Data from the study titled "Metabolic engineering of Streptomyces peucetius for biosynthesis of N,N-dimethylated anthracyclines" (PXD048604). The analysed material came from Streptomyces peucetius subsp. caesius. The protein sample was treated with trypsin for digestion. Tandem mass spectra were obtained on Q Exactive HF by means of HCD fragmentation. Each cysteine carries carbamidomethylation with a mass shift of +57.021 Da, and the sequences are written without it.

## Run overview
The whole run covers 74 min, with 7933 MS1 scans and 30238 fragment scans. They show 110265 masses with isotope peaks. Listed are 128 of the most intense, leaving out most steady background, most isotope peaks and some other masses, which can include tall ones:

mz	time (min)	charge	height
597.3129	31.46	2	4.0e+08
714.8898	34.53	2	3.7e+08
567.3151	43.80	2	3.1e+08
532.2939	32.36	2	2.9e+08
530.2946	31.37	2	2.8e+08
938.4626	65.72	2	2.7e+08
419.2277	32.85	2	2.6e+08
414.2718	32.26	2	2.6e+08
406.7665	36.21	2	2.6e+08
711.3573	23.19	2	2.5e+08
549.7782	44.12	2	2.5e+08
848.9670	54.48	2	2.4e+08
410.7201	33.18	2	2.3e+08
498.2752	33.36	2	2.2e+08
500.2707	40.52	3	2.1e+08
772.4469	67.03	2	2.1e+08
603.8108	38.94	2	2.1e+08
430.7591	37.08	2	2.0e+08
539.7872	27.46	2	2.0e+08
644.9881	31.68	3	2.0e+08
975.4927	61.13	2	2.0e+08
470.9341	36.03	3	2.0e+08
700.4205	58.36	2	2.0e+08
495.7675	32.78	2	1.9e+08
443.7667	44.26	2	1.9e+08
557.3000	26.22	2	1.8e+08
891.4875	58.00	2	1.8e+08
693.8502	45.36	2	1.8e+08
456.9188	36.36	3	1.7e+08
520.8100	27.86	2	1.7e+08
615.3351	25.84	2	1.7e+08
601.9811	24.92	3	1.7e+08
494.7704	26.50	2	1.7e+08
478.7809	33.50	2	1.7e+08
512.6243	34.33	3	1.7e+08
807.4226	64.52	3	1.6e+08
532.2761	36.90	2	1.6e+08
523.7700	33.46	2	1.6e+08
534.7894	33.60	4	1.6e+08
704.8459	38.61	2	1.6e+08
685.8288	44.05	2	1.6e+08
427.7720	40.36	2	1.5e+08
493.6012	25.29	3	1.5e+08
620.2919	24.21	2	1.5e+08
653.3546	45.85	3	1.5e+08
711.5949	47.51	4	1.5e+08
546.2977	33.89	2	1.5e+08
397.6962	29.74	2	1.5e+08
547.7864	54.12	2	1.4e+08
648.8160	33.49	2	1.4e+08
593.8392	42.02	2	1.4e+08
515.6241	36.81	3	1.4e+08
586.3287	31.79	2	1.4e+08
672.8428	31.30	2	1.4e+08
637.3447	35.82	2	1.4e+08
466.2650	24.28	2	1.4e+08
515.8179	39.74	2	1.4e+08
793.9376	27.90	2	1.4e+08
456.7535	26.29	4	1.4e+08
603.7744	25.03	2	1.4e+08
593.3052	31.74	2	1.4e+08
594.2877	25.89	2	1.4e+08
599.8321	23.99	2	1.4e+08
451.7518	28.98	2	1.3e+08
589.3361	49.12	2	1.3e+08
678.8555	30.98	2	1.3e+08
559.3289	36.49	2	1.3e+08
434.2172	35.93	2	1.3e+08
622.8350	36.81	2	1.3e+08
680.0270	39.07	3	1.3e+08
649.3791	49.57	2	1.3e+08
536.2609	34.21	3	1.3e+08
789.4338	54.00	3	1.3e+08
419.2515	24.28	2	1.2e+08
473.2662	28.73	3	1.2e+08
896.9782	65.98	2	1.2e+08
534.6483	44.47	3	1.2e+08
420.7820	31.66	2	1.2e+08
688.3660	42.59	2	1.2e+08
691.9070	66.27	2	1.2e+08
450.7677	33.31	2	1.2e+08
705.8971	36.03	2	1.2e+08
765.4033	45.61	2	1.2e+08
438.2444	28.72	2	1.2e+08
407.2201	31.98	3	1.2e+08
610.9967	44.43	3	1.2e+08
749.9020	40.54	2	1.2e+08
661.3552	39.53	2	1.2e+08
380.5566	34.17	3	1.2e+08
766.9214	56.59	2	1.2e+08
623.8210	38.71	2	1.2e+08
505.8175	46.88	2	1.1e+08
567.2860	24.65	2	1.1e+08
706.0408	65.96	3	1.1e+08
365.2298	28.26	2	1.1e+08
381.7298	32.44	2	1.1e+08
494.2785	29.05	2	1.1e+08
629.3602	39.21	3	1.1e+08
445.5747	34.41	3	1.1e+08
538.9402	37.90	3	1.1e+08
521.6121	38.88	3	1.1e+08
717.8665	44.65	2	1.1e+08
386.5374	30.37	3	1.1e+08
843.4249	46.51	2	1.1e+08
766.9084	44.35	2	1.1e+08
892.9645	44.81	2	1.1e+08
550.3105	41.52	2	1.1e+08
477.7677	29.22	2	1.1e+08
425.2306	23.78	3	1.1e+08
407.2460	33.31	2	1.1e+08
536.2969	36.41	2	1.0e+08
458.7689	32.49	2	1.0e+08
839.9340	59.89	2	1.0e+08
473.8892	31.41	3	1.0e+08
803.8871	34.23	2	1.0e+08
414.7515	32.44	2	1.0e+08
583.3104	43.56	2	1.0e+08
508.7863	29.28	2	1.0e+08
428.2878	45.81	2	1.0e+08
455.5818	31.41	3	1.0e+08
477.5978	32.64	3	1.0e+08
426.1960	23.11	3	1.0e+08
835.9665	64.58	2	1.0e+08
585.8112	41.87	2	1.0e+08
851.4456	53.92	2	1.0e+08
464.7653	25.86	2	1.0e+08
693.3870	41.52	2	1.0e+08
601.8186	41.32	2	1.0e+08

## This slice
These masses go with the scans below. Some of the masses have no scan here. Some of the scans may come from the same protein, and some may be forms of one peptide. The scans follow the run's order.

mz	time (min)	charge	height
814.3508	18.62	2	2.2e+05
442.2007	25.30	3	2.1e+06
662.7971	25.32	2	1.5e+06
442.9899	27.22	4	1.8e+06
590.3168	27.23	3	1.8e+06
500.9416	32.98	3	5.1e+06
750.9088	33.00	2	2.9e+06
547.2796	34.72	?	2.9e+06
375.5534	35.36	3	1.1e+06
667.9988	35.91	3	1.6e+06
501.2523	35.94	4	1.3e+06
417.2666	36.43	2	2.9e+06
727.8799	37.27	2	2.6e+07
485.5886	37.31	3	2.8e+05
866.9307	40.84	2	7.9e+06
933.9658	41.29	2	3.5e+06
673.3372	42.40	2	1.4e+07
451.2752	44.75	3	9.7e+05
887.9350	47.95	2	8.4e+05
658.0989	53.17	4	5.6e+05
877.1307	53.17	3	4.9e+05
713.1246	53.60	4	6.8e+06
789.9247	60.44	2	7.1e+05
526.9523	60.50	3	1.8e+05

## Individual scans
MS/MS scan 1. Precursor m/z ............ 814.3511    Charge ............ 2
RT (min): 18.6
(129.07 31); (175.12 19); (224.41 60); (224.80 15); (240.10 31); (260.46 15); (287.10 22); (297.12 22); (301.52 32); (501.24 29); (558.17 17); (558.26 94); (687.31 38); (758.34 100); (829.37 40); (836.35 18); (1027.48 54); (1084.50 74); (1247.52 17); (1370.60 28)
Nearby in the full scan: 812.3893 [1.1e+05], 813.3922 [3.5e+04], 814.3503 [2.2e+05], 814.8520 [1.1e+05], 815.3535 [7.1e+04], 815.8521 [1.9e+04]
Fragment annotation: [(175.12, "y1"), (501.24, "y5"), (558.26, "y6"), (687.31, "y7"), (758.34, "y8"), (829.37, "y9"), (1027.48, "y11"), (1084.50, "y12"), (1370.60, "y16"), (240.10, "b2-18"), (297.12, "b3-18"), (287.10, "internal GGGD")]
Peptide call: EQGGGDGPTAAEGPGGDR [99%]

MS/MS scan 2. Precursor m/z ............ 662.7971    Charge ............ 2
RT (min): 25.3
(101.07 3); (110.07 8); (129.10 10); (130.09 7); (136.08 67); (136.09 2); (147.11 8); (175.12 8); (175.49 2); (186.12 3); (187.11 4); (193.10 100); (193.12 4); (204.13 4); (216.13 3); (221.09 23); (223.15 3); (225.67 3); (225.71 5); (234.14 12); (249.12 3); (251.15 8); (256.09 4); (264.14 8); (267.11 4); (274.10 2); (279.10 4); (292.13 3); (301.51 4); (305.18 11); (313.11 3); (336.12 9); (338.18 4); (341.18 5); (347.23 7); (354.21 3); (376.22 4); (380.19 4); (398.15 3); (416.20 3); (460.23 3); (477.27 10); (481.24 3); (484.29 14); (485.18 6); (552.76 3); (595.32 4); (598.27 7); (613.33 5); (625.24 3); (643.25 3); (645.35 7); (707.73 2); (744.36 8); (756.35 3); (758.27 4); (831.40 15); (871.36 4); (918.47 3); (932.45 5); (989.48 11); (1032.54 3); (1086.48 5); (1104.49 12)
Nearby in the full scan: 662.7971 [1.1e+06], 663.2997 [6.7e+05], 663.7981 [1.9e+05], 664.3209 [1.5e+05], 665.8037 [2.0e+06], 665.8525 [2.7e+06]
Fragment annotation: [(147.11, "y1"), (234.14, "y2"), (347.23, "y3"), (484.29, "y4"), (613.33, "y5"), (744.36, "y6"), (831.40, "y7"), (416.20, "y7^2"), (932.45, "y8"), (989.48, "y9"), (1104.49, "y10"), (552.76, "y10^2"), (221.09, "b2"), (336.12, "b3"), (129.10, "y1-18"), (130.09, "y1-17"), (216.13, "y2-18"), (595.32, "y5-18"), (1086.48, "y10-18"), (193.10, "a2"), (223.15, "internal HL-28"), (251.15, "internal HL"), (256.09, "internal DGT-18"), (267.11, "internal EH"), (274.10, "internal DGT"), (279.10, "internal YD"), (338.18, "internal HLS"), (380.19, "internal EHL"), (398.15, "internal MEH"), (485.18, "internal SMEH"), (110.07, "imm. H"), (136.08, "imm. Y")]
Peptide call: GYDGTSMEHLSK [99%]

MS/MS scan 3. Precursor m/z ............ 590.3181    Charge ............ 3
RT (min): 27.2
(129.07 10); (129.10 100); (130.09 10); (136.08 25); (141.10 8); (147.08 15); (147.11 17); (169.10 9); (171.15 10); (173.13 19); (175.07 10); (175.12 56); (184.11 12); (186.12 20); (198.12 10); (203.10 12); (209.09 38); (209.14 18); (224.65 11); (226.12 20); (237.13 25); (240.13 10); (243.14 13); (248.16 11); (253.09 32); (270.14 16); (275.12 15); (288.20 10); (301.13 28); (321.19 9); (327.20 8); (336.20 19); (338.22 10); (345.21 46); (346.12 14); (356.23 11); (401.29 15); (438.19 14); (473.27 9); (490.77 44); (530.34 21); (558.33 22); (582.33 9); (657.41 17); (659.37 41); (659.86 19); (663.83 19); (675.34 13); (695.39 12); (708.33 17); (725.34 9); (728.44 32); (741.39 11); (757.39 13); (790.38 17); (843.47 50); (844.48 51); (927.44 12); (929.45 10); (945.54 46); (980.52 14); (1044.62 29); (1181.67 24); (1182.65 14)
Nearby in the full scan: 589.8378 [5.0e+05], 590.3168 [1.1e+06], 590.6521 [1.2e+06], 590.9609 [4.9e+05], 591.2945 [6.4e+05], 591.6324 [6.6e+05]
Fragment annotation: [(175.12, "y1"), (288.20, "y2"), (401.29, "y3"), (530.34, "y4"), (659.37, "y5"), (844.48, "y7"), (945.54, "y8"), (473.27, "y8^2"), (1044.62, "y9"), (1181.67, "y10"), (659.86, "y11^2"), (741.39, "y12^2"), (175.07, "b2"), (725.34, "b6"), (321.19, "y5-18^2"), (582.33, "y10-18^2"), (270.14, "b3-18"), (147.08, "a2"), (438.19, "internal YHH"), (136.08, "imm. Y")]
Peptide call: SSIYHHVTGKEELLR [99%]

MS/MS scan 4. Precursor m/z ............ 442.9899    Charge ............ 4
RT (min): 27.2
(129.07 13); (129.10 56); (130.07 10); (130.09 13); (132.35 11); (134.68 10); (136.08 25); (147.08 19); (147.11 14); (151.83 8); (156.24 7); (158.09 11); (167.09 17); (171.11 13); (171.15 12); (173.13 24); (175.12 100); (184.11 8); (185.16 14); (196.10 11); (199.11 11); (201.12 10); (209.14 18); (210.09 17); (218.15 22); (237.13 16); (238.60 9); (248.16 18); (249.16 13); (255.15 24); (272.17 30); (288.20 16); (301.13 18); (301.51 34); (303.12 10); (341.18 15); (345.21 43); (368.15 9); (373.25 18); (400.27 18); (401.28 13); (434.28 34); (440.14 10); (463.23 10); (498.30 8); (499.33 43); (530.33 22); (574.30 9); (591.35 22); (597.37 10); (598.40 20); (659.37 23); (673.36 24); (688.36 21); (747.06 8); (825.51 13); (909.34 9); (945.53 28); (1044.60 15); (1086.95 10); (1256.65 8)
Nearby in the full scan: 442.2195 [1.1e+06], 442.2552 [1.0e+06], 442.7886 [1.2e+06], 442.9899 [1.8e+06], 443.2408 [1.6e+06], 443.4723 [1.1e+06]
The same neutral mass as scan 3, in a different charge state and at about the same time. Recurring here: that scan's y1, y2, y3, y4, y5, y8 and y9.
Fragment annotation: [(175.12, "y1"), (288.20, "y2"), (401.28, "y3"), (530.33, "y4"), (659.37, "y5"), (945.53, "y8"), (1044.60, "y9"), (463.23, "b8^2"), (158.09, "y1-17"), (147.08, "a2"), (136.08, "imm. Y")]
Peptide call: SSIYHHVTGKEELLR [99%]

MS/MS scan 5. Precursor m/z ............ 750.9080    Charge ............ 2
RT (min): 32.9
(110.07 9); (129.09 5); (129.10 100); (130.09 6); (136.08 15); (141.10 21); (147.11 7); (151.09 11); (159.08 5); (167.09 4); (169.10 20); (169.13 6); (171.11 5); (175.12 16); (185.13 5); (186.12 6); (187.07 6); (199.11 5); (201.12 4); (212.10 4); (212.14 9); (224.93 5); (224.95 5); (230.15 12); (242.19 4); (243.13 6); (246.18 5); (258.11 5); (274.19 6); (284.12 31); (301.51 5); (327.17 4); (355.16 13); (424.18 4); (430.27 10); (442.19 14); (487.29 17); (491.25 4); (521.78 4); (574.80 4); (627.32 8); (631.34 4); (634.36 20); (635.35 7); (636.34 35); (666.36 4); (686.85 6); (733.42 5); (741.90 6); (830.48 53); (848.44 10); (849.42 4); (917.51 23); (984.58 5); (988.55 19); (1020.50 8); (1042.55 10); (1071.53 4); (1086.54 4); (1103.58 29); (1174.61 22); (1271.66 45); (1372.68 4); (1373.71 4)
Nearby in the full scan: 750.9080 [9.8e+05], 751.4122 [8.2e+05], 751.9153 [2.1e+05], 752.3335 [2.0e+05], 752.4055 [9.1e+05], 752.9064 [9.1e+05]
Fragment annotation: [(147.11, "y1"), (246.18, "y2"), (430.27, "y4"), (487.29, "y5"), (634.36, "y6"), (733.42, "y7"), (830.48, "y8"), (917.51, "y9"), (988.55, "y10"), (1103.58, "y11"), (1174.61, "y12"), (1271.66, "y13"), (636.34, "y13^2"), (686.85, "y14^2"), (230.15, "b2"), (129.10, "y1-18"), (130.09, "y1-17"), (1086.54, "y11-17"), (627.32, "y13-18^2"), (212.14, "b2-18"), (327.17, "b7-18^2"), (741.90, "precursor-18^2"), (141.10, "internal PA-28"), (159.08, "internal AS"), (169.10, "internal PA"), (171.11, "internal TP-28"), (187.07, "internal AD"), (199.11, "internal TP"), (258.11, "internal ADA"), (284.12, "internal PAD"), (355.16, "internal PADA"), (442.19, "internal PADAS")]
Peptide call: KTPADASPVFGPSVK [99%]

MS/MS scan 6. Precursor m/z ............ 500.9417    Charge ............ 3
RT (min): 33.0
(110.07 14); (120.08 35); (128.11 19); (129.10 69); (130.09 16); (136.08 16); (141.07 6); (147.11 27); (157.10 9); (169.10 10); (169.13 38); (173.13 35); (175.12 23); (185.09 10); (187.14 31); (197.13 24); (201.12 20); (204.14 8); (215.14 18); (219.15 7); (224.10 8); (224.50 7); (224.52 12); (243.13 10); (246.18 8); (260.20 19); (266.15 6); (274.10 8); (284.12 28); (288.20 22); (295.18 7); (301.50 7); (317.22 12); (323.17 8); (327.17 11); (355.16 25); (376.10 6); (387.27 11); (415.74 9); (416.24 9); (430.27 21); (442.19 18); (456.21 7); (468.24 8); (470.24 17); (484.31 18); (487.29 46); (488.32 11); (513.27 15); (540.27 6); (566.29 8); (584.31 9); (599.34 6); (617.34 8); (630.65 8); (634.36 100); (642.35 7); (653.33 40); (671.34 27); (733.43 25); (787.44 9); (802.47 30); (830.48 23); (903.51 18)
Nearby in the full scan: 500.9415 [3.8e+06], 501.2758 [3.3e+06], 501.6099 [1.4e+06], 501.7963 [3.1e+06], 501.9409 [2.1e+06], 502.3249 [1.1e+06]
Same neutral mass as scan 5, in a different charge state and at about the same time. Recurring here: that scan's y1, y2, y4, y5, y6, y7 and y8.
Fragment annotation: [(147.11, "y1"), (246.18, "y2"), (430.27, "y4"), (487.29, "y5"), (634.36, "y6"), (733.43, "y7"), (830.48, "y8"), (415.74, "y8^2"), (513.27, "b5"), (584.31, "b6"), (671.34, "b7"), (129.10, "y1-18"), (130.09, "y1-17"), (566.29, "b6-18"), (653.33, "b7-18"), (327.17, "b7-18^2"), (274.10, "internal DAS"), (284.12, "internal PAD"), (355.16, "internal PADA"), (442.19, "internal PADAS"), (120.08, "imm. F"), (416.24, "y8^2 13C")]
Peptide call: KTPADASPVFGPSVK [99%]

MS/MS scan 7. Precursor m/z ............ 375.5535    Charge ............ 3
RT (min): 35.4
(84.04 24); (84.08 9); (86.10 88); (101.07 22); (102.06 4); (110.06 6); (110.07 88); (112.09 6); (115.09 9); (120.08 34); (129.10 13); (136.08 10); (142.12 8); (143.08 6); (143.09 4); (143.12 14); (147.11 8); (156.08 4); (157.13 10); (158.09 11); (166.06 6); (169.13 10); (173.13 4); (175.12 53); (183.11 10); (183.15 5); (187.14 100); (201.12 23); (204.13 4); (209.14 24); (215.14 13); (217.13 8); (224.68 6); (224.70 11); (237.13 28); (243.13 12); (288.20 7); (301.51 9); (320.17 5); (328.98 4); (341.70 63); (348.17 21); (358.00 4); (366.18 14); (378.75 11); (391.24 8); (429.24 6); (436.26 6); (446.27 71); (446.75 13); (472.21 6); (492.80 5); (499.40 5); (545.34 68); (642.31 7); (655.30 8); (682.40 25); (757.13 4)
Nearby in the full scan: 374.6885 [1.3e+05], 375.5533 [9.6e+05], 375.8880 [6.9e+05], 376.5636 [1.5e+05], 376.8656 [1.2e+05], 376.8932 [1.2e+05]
Fragment annotation: [(175.12, "y1"), (288.20, "y2"), (446.27, "y4"), (545.34, "y5"), (682.40, "y6"), (341.70, "y6^2"), (391.24, "y7^2"), (215.14, "b2"), (158.09, "y1-17"), (429.24, "y4-17"), (446.75, "y8-18^2"), (187.14, "a2"), (173.13, "internal SL-28"), (183.11, "internal SL-18"), (201.12, "internal SL"), (209.14, "internal VH-28"), (237.13, "internal VH"), (243.13, "internal LE"), (348.17, "internal EVH-18"), (366.18, "internal EVH"), (84.04, "imm. E-18"), (86.10, "imm. L/I"), (102.06, "imm. E"), (110.07, "imm. H"), (112.09, "imm. R-17")]
Peptide call: TLEVHVASLR [99%]

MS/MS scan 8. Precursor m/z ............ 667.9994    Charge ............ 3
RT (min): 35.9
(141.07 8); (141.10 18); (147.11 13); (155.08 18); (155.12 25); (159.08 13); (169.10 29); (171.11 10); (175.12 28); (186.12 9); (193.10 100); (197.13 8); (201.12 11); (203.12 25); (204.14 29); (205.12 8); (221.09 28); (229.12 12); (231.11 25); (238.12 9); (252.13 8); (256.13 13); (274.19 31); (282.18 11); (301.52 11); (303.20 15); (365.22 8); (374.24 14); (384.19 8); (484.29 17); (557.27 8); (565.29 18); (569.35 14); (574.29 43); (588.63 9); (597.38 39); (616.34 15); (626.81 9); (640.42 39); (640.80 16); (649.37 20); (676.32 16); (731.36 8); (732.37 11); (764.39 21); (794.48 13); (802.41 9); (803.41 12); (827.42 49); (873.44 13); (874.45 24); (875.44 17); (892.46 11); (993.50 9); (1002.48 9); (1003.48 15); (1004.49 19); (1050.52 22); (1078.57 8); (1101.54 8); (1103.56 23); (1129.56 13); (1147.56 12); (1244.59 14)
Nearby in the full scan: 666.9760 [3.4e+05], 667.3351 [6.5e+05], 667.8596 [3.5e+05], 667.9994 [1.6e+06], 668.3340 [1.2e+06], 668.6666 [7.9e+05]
Fragment annotation: [(147.11, "y1"), (204.14, "y2"), (303.20, "y3"), (374.24, "y4"), (1129.56, "y10"), (565.29, "y10^2"), (1244.59, "y11"), (827.42, "y15^2"), (221.09, "b2"), (186.12, "y2-18"), (193.10, "a2"), (282.18, "internal PAL")]
Peptide call: GYQPALQDEADRFHAVGK [90%]

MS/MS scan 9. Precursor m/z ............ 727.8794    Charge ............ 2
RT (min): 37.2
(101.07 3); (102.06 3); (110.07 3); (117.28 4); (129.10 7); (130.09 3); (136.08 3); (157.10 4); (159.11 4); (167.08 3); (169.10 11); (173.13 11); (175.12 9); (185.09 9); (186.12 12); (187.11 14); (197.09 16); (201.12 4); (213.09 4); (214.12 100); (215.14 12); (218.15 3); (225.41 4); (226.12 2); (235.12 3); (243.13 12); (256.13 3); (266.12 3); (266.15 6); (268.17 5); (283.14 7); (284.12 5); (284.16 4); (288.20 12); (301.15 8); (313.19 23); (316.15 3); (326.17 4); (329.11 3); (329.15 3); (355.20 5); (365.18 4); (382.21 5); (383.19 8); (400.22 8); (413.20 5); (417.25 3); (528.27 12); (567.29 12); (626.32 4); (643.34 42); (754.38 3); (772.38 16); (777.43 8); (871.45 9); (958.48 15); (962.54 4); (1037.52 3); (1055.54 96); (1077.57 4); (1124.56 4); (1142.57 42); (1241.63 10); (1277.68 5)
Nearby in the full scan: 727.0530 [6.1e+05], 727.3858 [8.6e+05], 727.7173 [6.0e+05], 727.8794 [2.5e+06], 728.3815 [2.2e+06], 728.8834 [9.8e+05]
Fragment annotation: [(175.12, "y1"), (288.20, "y2"), (417.25, "y3"), (643.34, "y5"), (772.38, "y6"), (871.45, "y7"), (958.48, "y8"), (1055.54, "y9"), (528.27, "y9^2"), (1142.57, "y10"), (1241.63, "y11"), (214.12, "b2"), (313.19, "b3"), (400.22, "b4"), (626.32, "y5-17"), (754.38, "y6-18"), (1037.52, "y9-18"), (1124.56, "y10-18"), (197.09, "b2-17"), (382.21, "b4-18"), (383.19, "b4-17"), (186.12, "a2"), (157.10, "internal SP-28"), (159.11, "internal VS-28"), (167.08, "internal SP-18"), (169.10, "internal VS-18"), (185.09, "internal SP"), (187.11, "internal VS"), (266.15, "internal VSP-18"), (283.14, "internal NVS-18"), (284.16, "internal VSP"), (301.15, "internal NVS"), (316.15, "internal SVE"), (326.17, "internal VEP"), (413.20, "internal PSVE"), (102.06, "imm. E")]
Peptide call: VNVSPSVEPEELR [99%]
Probable co-eluting peptide: LETVDSGSISIDGKPLPHEGK (3+), giving b2 243.13, y5 567.29, y7 777.43, y9 962.54, y10 1077.57, y12 1277.68

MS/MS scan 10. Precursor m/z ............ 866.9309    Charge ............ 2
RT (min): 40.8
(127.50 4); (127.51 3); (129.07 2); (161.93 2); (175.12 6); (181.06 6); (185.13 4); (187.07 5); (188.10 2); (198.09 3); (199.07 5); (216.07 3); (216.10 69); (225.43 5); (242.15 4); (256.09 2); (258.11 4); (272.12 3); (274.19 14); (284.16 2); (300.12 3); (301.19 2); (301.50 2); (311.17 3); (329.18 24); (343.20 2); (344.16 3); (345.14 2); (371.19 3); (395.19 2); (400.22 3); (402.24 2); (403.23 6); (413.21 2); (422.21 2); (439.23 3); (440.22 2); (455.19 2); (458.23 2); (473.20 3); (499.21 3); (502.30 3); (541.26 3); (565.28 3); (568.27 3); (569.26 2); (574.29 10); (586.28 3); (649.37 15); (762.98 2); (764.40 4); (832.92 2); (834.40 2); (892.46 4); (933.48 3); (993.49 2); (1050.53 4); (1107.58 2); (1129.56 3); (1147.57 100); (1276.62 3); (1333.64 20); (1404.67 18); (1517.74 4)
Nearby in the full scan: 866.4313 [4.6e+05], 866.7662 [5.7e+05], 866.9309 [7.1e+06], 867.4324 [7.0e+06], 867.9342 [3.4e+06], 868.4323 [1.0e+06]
Fragment annotation: [(175.12, "y1"), (274.19, "y2"), (403.23, "y3"), (502.30, "y4"), (649.37, "y5"), (764.40, "y6"), (892.46, "y7"), (993.49, "y8"), (1050.53, "y9"), (1147.57, "y10"), (574.29, "y10^2"), (1276.62, "y11"), (1333.64, "y12"), (1404.67, "y13"), (216.10, "b2"), (329.18, "b3"), (400.22, "b4"), (586.28, "b6"), (1129.56, "y10-18"), (565.28, "y10-18^2"), (198.09, "b2-18"), (199.07, "b2-17"), (311.17, "b3-18"), (439.23, "b5-18"), (440.22, "b5-17"), (568.27, "b6-18"), (569.26, "b6-17"), (188.10, "a2"), (301.19, "a3"), (129.07, "internal AG"), (185.13, "internal IA"), (187.07, "internal GE"), (242.15, "internal QI"), (258.11, "internal AGE"), (345.14, "internal TQD"), (371.19, "internal IAGE"), (499.21, "internal PGTQD")]
Peptide call: SQIAGEPGTQDFVEVR [99%]

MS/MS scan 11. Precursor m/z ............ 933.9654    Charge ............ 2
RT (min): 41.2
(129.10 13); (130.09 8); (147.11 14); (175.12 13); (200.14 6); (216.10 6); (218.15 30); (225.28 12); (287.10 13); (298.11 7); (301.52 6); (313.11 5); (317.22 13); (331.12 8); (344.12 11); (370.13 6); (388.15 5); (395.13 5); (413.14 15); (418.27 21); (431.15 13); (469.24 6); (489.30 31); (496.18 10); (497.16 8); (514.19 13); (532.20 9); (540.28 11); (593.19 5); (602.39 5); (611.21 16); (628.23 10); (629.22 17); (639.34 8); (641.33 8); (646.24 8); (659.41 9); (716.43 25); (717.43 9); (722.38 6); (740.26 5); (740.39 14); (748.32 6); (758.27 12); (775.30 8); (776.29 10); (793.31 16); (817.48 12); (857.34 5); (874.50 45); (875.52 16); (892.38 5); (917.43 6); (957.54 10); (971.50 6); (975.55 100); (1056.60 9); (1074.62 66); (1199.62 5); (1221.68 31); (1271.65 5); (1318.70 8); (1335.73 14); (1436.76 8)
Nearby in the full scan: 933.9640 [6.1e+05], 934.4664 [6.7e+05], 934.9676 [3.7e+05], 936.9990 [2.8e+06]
Fragment annotation: [(147.11, "y1"), (218.15, "y2"), (317.22, "y3"), (418.27, "y4"), (489.30, "y5"), (602.39, "y6"), (659.41, "y7"), (716.43, "y8"), (817.48, "y9"), (874.50, "y10"), (975.55, "y11"), (1074.62, "y12"), (1221.68, "y13"), (1335.73, "y14"), (1436.76, "y15"), (431.15, "b6"), (532.20, "b7"), (646.24, "b8"), (793.31, "b9"), (892.38, "b10"), (129.10, "y1-18"), (130.09, "y1-17"), (200.14, "y2-18"), (957.54, "y11-18"), (1056.60, "y12-18"), (1318.70, "y14-17"), (298.11, "b5-18"), (413.14, "b6-18"), (514.19, "b7-18"), (628.23, "b8-18"), (629.22, "b8-17"), (775.30, "b9-18"), (776.29, "b9-17"), (216.10, "internal TN"), (287.10, "internal GGGD"), (313.11, "internal DTN-18"), (331.12, "internal DTN"), (388.15, "internal GDTN")]
Peptide call: SGGGGDTNFVTGTGGIATVAK [99%]

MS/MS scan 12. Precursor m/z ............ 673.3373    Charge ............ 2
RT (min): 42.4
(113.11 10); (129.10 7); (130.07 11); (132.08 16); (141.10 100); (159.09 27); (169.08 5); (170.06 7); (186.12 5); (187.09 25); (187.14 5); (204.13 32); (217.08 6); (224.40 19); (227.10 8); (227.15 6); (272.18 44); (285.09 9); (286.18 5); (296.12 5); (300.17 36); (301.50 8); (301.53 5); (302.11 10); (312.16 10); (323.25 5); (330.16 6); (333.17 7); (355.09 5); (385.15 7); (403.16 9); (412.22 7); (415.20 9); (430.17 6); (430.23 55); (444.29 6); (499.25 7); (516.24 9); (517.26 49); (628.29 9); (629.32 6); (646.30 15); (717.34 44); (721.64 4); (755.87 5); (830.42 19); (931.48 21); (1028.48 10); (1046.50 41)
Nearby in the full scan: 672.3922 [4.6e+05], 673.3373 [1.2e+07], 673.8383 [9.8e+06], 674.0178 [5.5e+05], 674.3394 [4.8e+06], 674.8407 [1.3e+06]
Fragment annotation: [(204.13, "y2"), (333.17, "y3"), (430.23, "y4"), (517.26, "y5"), (646.30, "y6"), (717.34, "y7"), (830.42, "y8"), (931.48, "y9"), (1046.50, "y10"), (300.17, "b2"), (415.20, "b3"), (516.24, "b4"), (129.10, "y1-18"), (186.12, "y2-18"), (412.22, "y4-18"), (499.25, "y5-18"), (628.29, "y6-18"), (1028.48, "y10-18"), (272.18, "a2"), (217.08, "internal DT"), (227.10, "internal PE"), (286.18, "internal TLA"), (302.11, "internal WD"), (385.15, "internal WDT-18"), (403.16, "internal WDT"), (159.09, "imm. W")]
Peptide call: LWDTLAESPEGK [99%]

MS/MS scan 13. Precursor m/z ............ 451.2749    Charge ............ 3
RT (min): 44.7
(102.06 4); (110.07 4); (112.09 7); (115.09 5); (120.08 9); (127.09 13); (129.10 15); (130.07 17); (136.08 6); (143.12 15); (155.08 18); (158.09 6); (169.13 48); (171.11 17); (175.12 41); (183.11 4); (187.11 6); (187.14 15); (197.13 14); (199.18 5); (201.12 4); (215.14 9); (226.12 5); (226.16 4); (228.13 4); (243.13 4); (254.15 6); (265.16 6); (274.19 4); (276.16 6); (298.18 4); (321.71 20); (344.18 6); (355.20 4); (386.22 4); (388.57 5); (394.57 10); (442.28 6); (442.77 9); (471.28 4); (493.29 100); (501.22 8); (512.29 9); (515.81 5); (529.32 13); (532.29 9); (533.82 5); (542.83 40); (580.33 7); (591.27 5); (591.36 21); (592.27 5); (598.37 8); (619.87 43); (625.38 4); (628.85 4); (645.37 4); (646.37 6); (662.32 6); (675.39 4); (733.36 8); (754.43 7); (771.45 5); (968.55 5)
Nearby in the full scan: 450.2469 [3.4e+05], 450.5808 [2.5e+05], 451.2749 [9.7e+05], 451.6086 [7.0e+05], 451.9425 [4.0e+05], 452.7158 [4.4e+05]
Fragment annotation: [(175.12, "y1"), (529.32, "y4"), (265.16, "y4^2"), (321.71, "y5^2"), (771.45, "y6"), (386.22, "y6^2"), (442.77, "y7^2"), (493.29, "y8^2"), (542.83, "y9^2"), (591.36, "y10^2"), (394.57, "y10^3"), (619.87, "y11^2"), (171.11, "b2"), (158.09, "y1-17"), (512.29, "y4-17"), (625.38, "y5-17"), (754.43, "y6-17"), (968.55, "y8-17"), (533.82, "y9-18^2"), (143.12, "a2"), (127.09, "internal GP-28"), (155.08, "internal GP"), (169.13, "internal PV-28"), (183.11, "internal VT-18"), (187.14, "internal TI-28"), (197.13, "internal PV"), (201.12, "internal VT"), (215.14, "internal TI"), (243.13, "internal IE"), (254.15, "internal GPV"), (298.18, "internal PVT"), (344.18, "internal TIE"), (102.06, "imm. E"), (112.09, "imm. R-17")]
Peptide call: LGPVTIELPTRR [99%]

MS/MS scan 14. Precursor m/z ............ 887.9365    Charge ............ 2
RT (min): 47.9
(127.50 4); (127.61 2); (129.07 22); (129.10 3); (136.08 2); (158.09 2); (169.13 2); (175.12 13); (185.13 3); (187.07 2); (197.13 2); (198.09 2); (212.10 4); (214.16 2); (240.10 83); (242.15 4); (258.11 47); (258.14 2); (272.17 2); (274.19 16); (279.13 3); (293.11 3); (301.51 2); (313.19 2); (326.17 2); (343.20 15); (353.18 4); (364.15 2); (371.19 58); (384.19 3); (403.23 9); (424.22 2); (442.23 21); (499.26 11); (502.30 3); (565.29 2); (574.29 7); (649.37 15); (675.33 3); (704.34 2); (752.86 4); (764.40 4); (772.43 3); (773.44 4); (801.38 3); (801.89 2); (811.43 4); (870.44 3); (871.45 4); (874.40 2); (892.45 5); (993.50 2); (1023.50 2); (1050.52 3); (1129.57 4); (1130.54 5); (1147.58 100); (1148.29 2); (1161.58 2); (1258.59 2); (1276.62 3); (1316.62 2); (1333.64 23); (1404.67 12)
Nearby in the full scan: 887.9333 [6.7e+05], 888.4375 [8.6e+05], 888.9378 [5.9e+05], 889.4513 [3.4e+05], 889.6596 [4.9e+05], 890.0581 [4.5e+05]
Compared with scan 10, the neutral mass is about 42.01 Da heavier. Recurring here: scan 10's y7, y8, y9, y10, y10^2, y11, y12 and y13. Shifted by that mass: scan 10's b2 to 258.11, b3 to 371.19, b4 to 442.23.
Fragment annotation: [(175.12, "y1"), (274.19, "y2"), (403.23, "y3"), (502.30, "y4"), (649.37, "y5"), (764.40, "y6"), (892.45, "y7"), (993.50, "y8"), (1050.52, "y9"), (1147.58, "y10"), (574.29, "y10^2"), (1276.62, "y11"), (1333.64, "y12"), (1404.67, "y13"), (258.11, "b2"), (371.19, "b3"), (442.23, "b4"), (499.26, "b5"), (158.09, "y1-17"), (1129.57, "y10-18"), (1130.54, "y10-17"), (565.29, "y10-18^2"), (1258.59, "y11-18"), (1316.62, "y12-17"), (240.10, "b2-18"), (353.18, "b3-18"), (424.22, "b4-18"), (343.20, "a3"), (129.07, "internal AG"), (185.13, "internal IA"), (187.07, "internal GE"), (214.16, "internal QI-28"), (242.15, "internal QI"), (313.19, "internal QIA"), (384.19, "internal PGTQ")]
Peptide call: [Acetyl]-SQIAGEPGTQDFVEVR [99%]

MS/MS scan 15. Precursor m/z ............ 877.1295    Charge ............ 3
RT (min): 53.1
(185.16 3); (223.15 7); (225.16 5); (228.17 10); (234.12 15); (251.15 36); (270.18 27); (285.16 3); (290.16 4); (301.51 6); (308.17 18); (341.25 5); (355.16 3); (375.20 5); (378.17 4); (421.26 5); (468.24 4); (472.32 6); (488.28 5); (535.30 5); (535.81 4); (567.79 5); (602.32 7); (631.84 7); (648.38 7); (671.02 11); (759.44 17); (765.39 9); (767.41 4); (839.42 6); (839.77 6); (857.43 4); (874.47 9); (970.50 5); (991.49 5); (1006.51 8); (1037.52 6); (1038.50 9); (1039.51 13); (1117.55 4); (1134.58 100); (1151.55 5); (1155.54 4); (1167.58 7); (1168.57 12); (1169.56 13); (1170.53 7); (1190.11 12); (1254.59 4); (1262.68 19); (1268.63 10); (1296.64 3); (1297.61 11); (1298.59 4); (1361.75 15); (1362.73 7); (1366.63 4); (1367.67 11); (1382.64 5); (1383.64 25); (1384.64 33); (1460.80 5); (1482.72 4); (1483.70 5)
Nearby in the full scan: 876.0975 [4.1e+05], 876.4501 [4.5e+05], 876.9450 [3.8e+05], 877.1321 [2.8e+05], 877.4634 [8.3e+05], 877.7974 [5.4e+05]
Fragment annotation: [(472.32, "y4"), (759.44, "y7"), (874.47, "y8"), (1037.52, "y9"), (1134.58, "y10"), (567.79, "y10^2"), (1262.68, "y11"), (631.84, "y11^2"), (1361.75, "y12"), (1460.80, "y13"), (991.49, "y18^2"), (1190.11, "y22^2"), (251.15, "b2"), (308.17, "b3"), (421.26, "b4"), (535.30, "b5"), (648.38, "b6"), (1006.51, "b10"), (1169.56, "b11"), (1268.63, "b12"), (1367.67, "b13"), (857.43, "y8-17"), (1117.55, "y10-17"), (1039.51, "y19-17^2"), (290.16, "b3-18"), (1151.55, "b11-18"), (223.15, "a2"), (228.17, "internal VK"), (285.16, "internal GLN"), (378.17, "internal DYV")]
Peptide call: IHGLNLGADDYVVKPYDTGELLAR [99%]

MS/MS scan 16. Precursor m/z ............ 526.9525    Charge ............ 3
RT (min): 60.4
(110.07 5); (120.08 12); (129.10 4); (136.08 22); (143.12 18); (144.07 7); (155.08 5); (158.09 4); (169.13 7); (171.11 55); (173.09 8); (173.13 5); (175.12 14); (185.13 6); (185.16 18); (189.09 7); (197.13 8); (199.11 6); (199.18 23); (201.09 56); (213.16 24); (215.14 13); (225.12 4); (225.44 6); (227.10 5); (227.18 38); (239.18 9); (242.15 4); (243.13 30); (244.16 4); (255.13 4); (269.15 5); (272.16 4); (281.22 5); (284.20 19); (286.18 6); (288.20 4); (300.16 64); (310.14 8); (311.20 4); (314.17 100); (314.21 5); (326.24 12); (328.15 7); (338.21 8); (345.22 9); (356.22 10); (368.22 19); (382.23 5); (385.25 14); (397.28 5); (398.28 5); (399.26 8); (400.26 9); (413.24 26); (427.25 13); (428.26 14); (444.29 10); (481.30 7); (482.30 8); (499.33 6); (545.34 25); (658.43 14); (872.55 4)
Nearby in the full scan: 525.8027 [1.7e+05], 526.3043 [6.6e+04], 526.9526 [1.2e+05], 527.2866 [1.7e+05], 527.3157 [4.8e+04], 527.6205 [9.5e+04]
Fragment annotation: [(175.12, "y1"), (345.22, "y3"), (444.29, "y4"), (545.34, "y5"), (658.43, "y6"), (872.55, "y8"), (158.09, "y1-17"), (189.09, "a2"), (136.08, "imm. Y")]
Peptide call: DTYTPETLLTVAVR [85%]

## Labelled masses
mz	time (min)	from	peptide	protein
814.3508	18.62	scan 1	EQGGGDGPTAAEGPGGDR	-
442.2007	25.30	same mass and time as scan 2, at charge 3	GYDGTSMEHLSK	TetR/AcrR family transcriptional regulator (A0ABY6IC71)
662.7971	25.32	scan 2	GYDGTSMEHLSK	TetR/AcrR family transcriptional regulator (A0ABY6IC71)
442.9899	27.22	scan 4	SSIYHHVTGKEELLR	TetR/AcrR family transcriptional regulator (A0ABY6IC71)
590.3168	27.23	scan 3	SSIYHHVTGKEELLR	TetR/AcrR family transcriptional regulator (A0ABY6IC71)
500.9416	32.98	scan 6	KTPADASPVFGPSVK	-
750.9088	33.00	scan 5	KTPADASPVFGPSVK	-
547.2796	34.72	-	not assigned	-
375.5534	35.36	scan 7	TLEVHVASLR	Sensory transduction protein RegX3 (A0ABY6ICS3)
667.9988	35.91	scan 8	GYQPALQDEADRFHAVGK	-
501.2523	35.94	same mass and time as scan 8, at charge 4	GYQPALQDEADRFHAVGK	-
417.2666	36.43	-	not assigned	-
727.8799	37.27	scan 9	VNVSPSVEPEELR	-
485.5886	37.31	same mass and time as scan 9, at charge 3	VNVSPSVEPEELR	-
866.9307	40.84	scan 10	SQIAGEPGTQDFVEVR	-
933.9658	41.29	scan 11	SGGGGDTNFVTGTGGIATVAK	-
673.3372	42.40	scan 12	LWDTLAESPEGK	-
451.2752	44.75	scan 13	LGPVTIELPTRR	Sensory transduction protein RegX3 (A0ABY6ICS3)
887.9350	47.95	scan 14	[Acetyl]-SQIAGEPGTQDFVEVR	-
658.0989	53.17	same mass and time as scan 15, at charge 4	IHGLNLGADDYVVKPYDTGELLAR	Sensory transduction protein RegX3 (A0ABY6ICS3)
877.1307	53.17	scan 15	IHGLNLGADDYVVKPYDTGELLAR	Sensory transduction protein RegX3 (A0ABY6ICS3)
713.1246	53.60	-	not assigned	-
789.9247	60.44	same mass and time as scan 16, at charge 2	DTYTPETLLTVAVR	TetR/AcrR family transcriptional regulator (A0ABY6IC71)
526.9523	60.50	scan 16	DTYTPETLLTVAVR	TetR/AcrR family transcriptional regulator (A0ABY6IC71)

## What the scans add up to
- Scans 2, 3, 4 and 16: 3 peptides of TetR/AcrR family transcriptional regulator (OGH68_18870, A0ABY6IC71). These scans cover residues 7-20, 26-37 and 44-58 of its 197 residues.
- Scans 7, 13 and 15: 3 peptides of Sensory transduction protein RegX3 (OGH68_27335, A0ABY6ICS3). These scans cover residues 93-116, 140-151 and 200-209 of its 234 residues.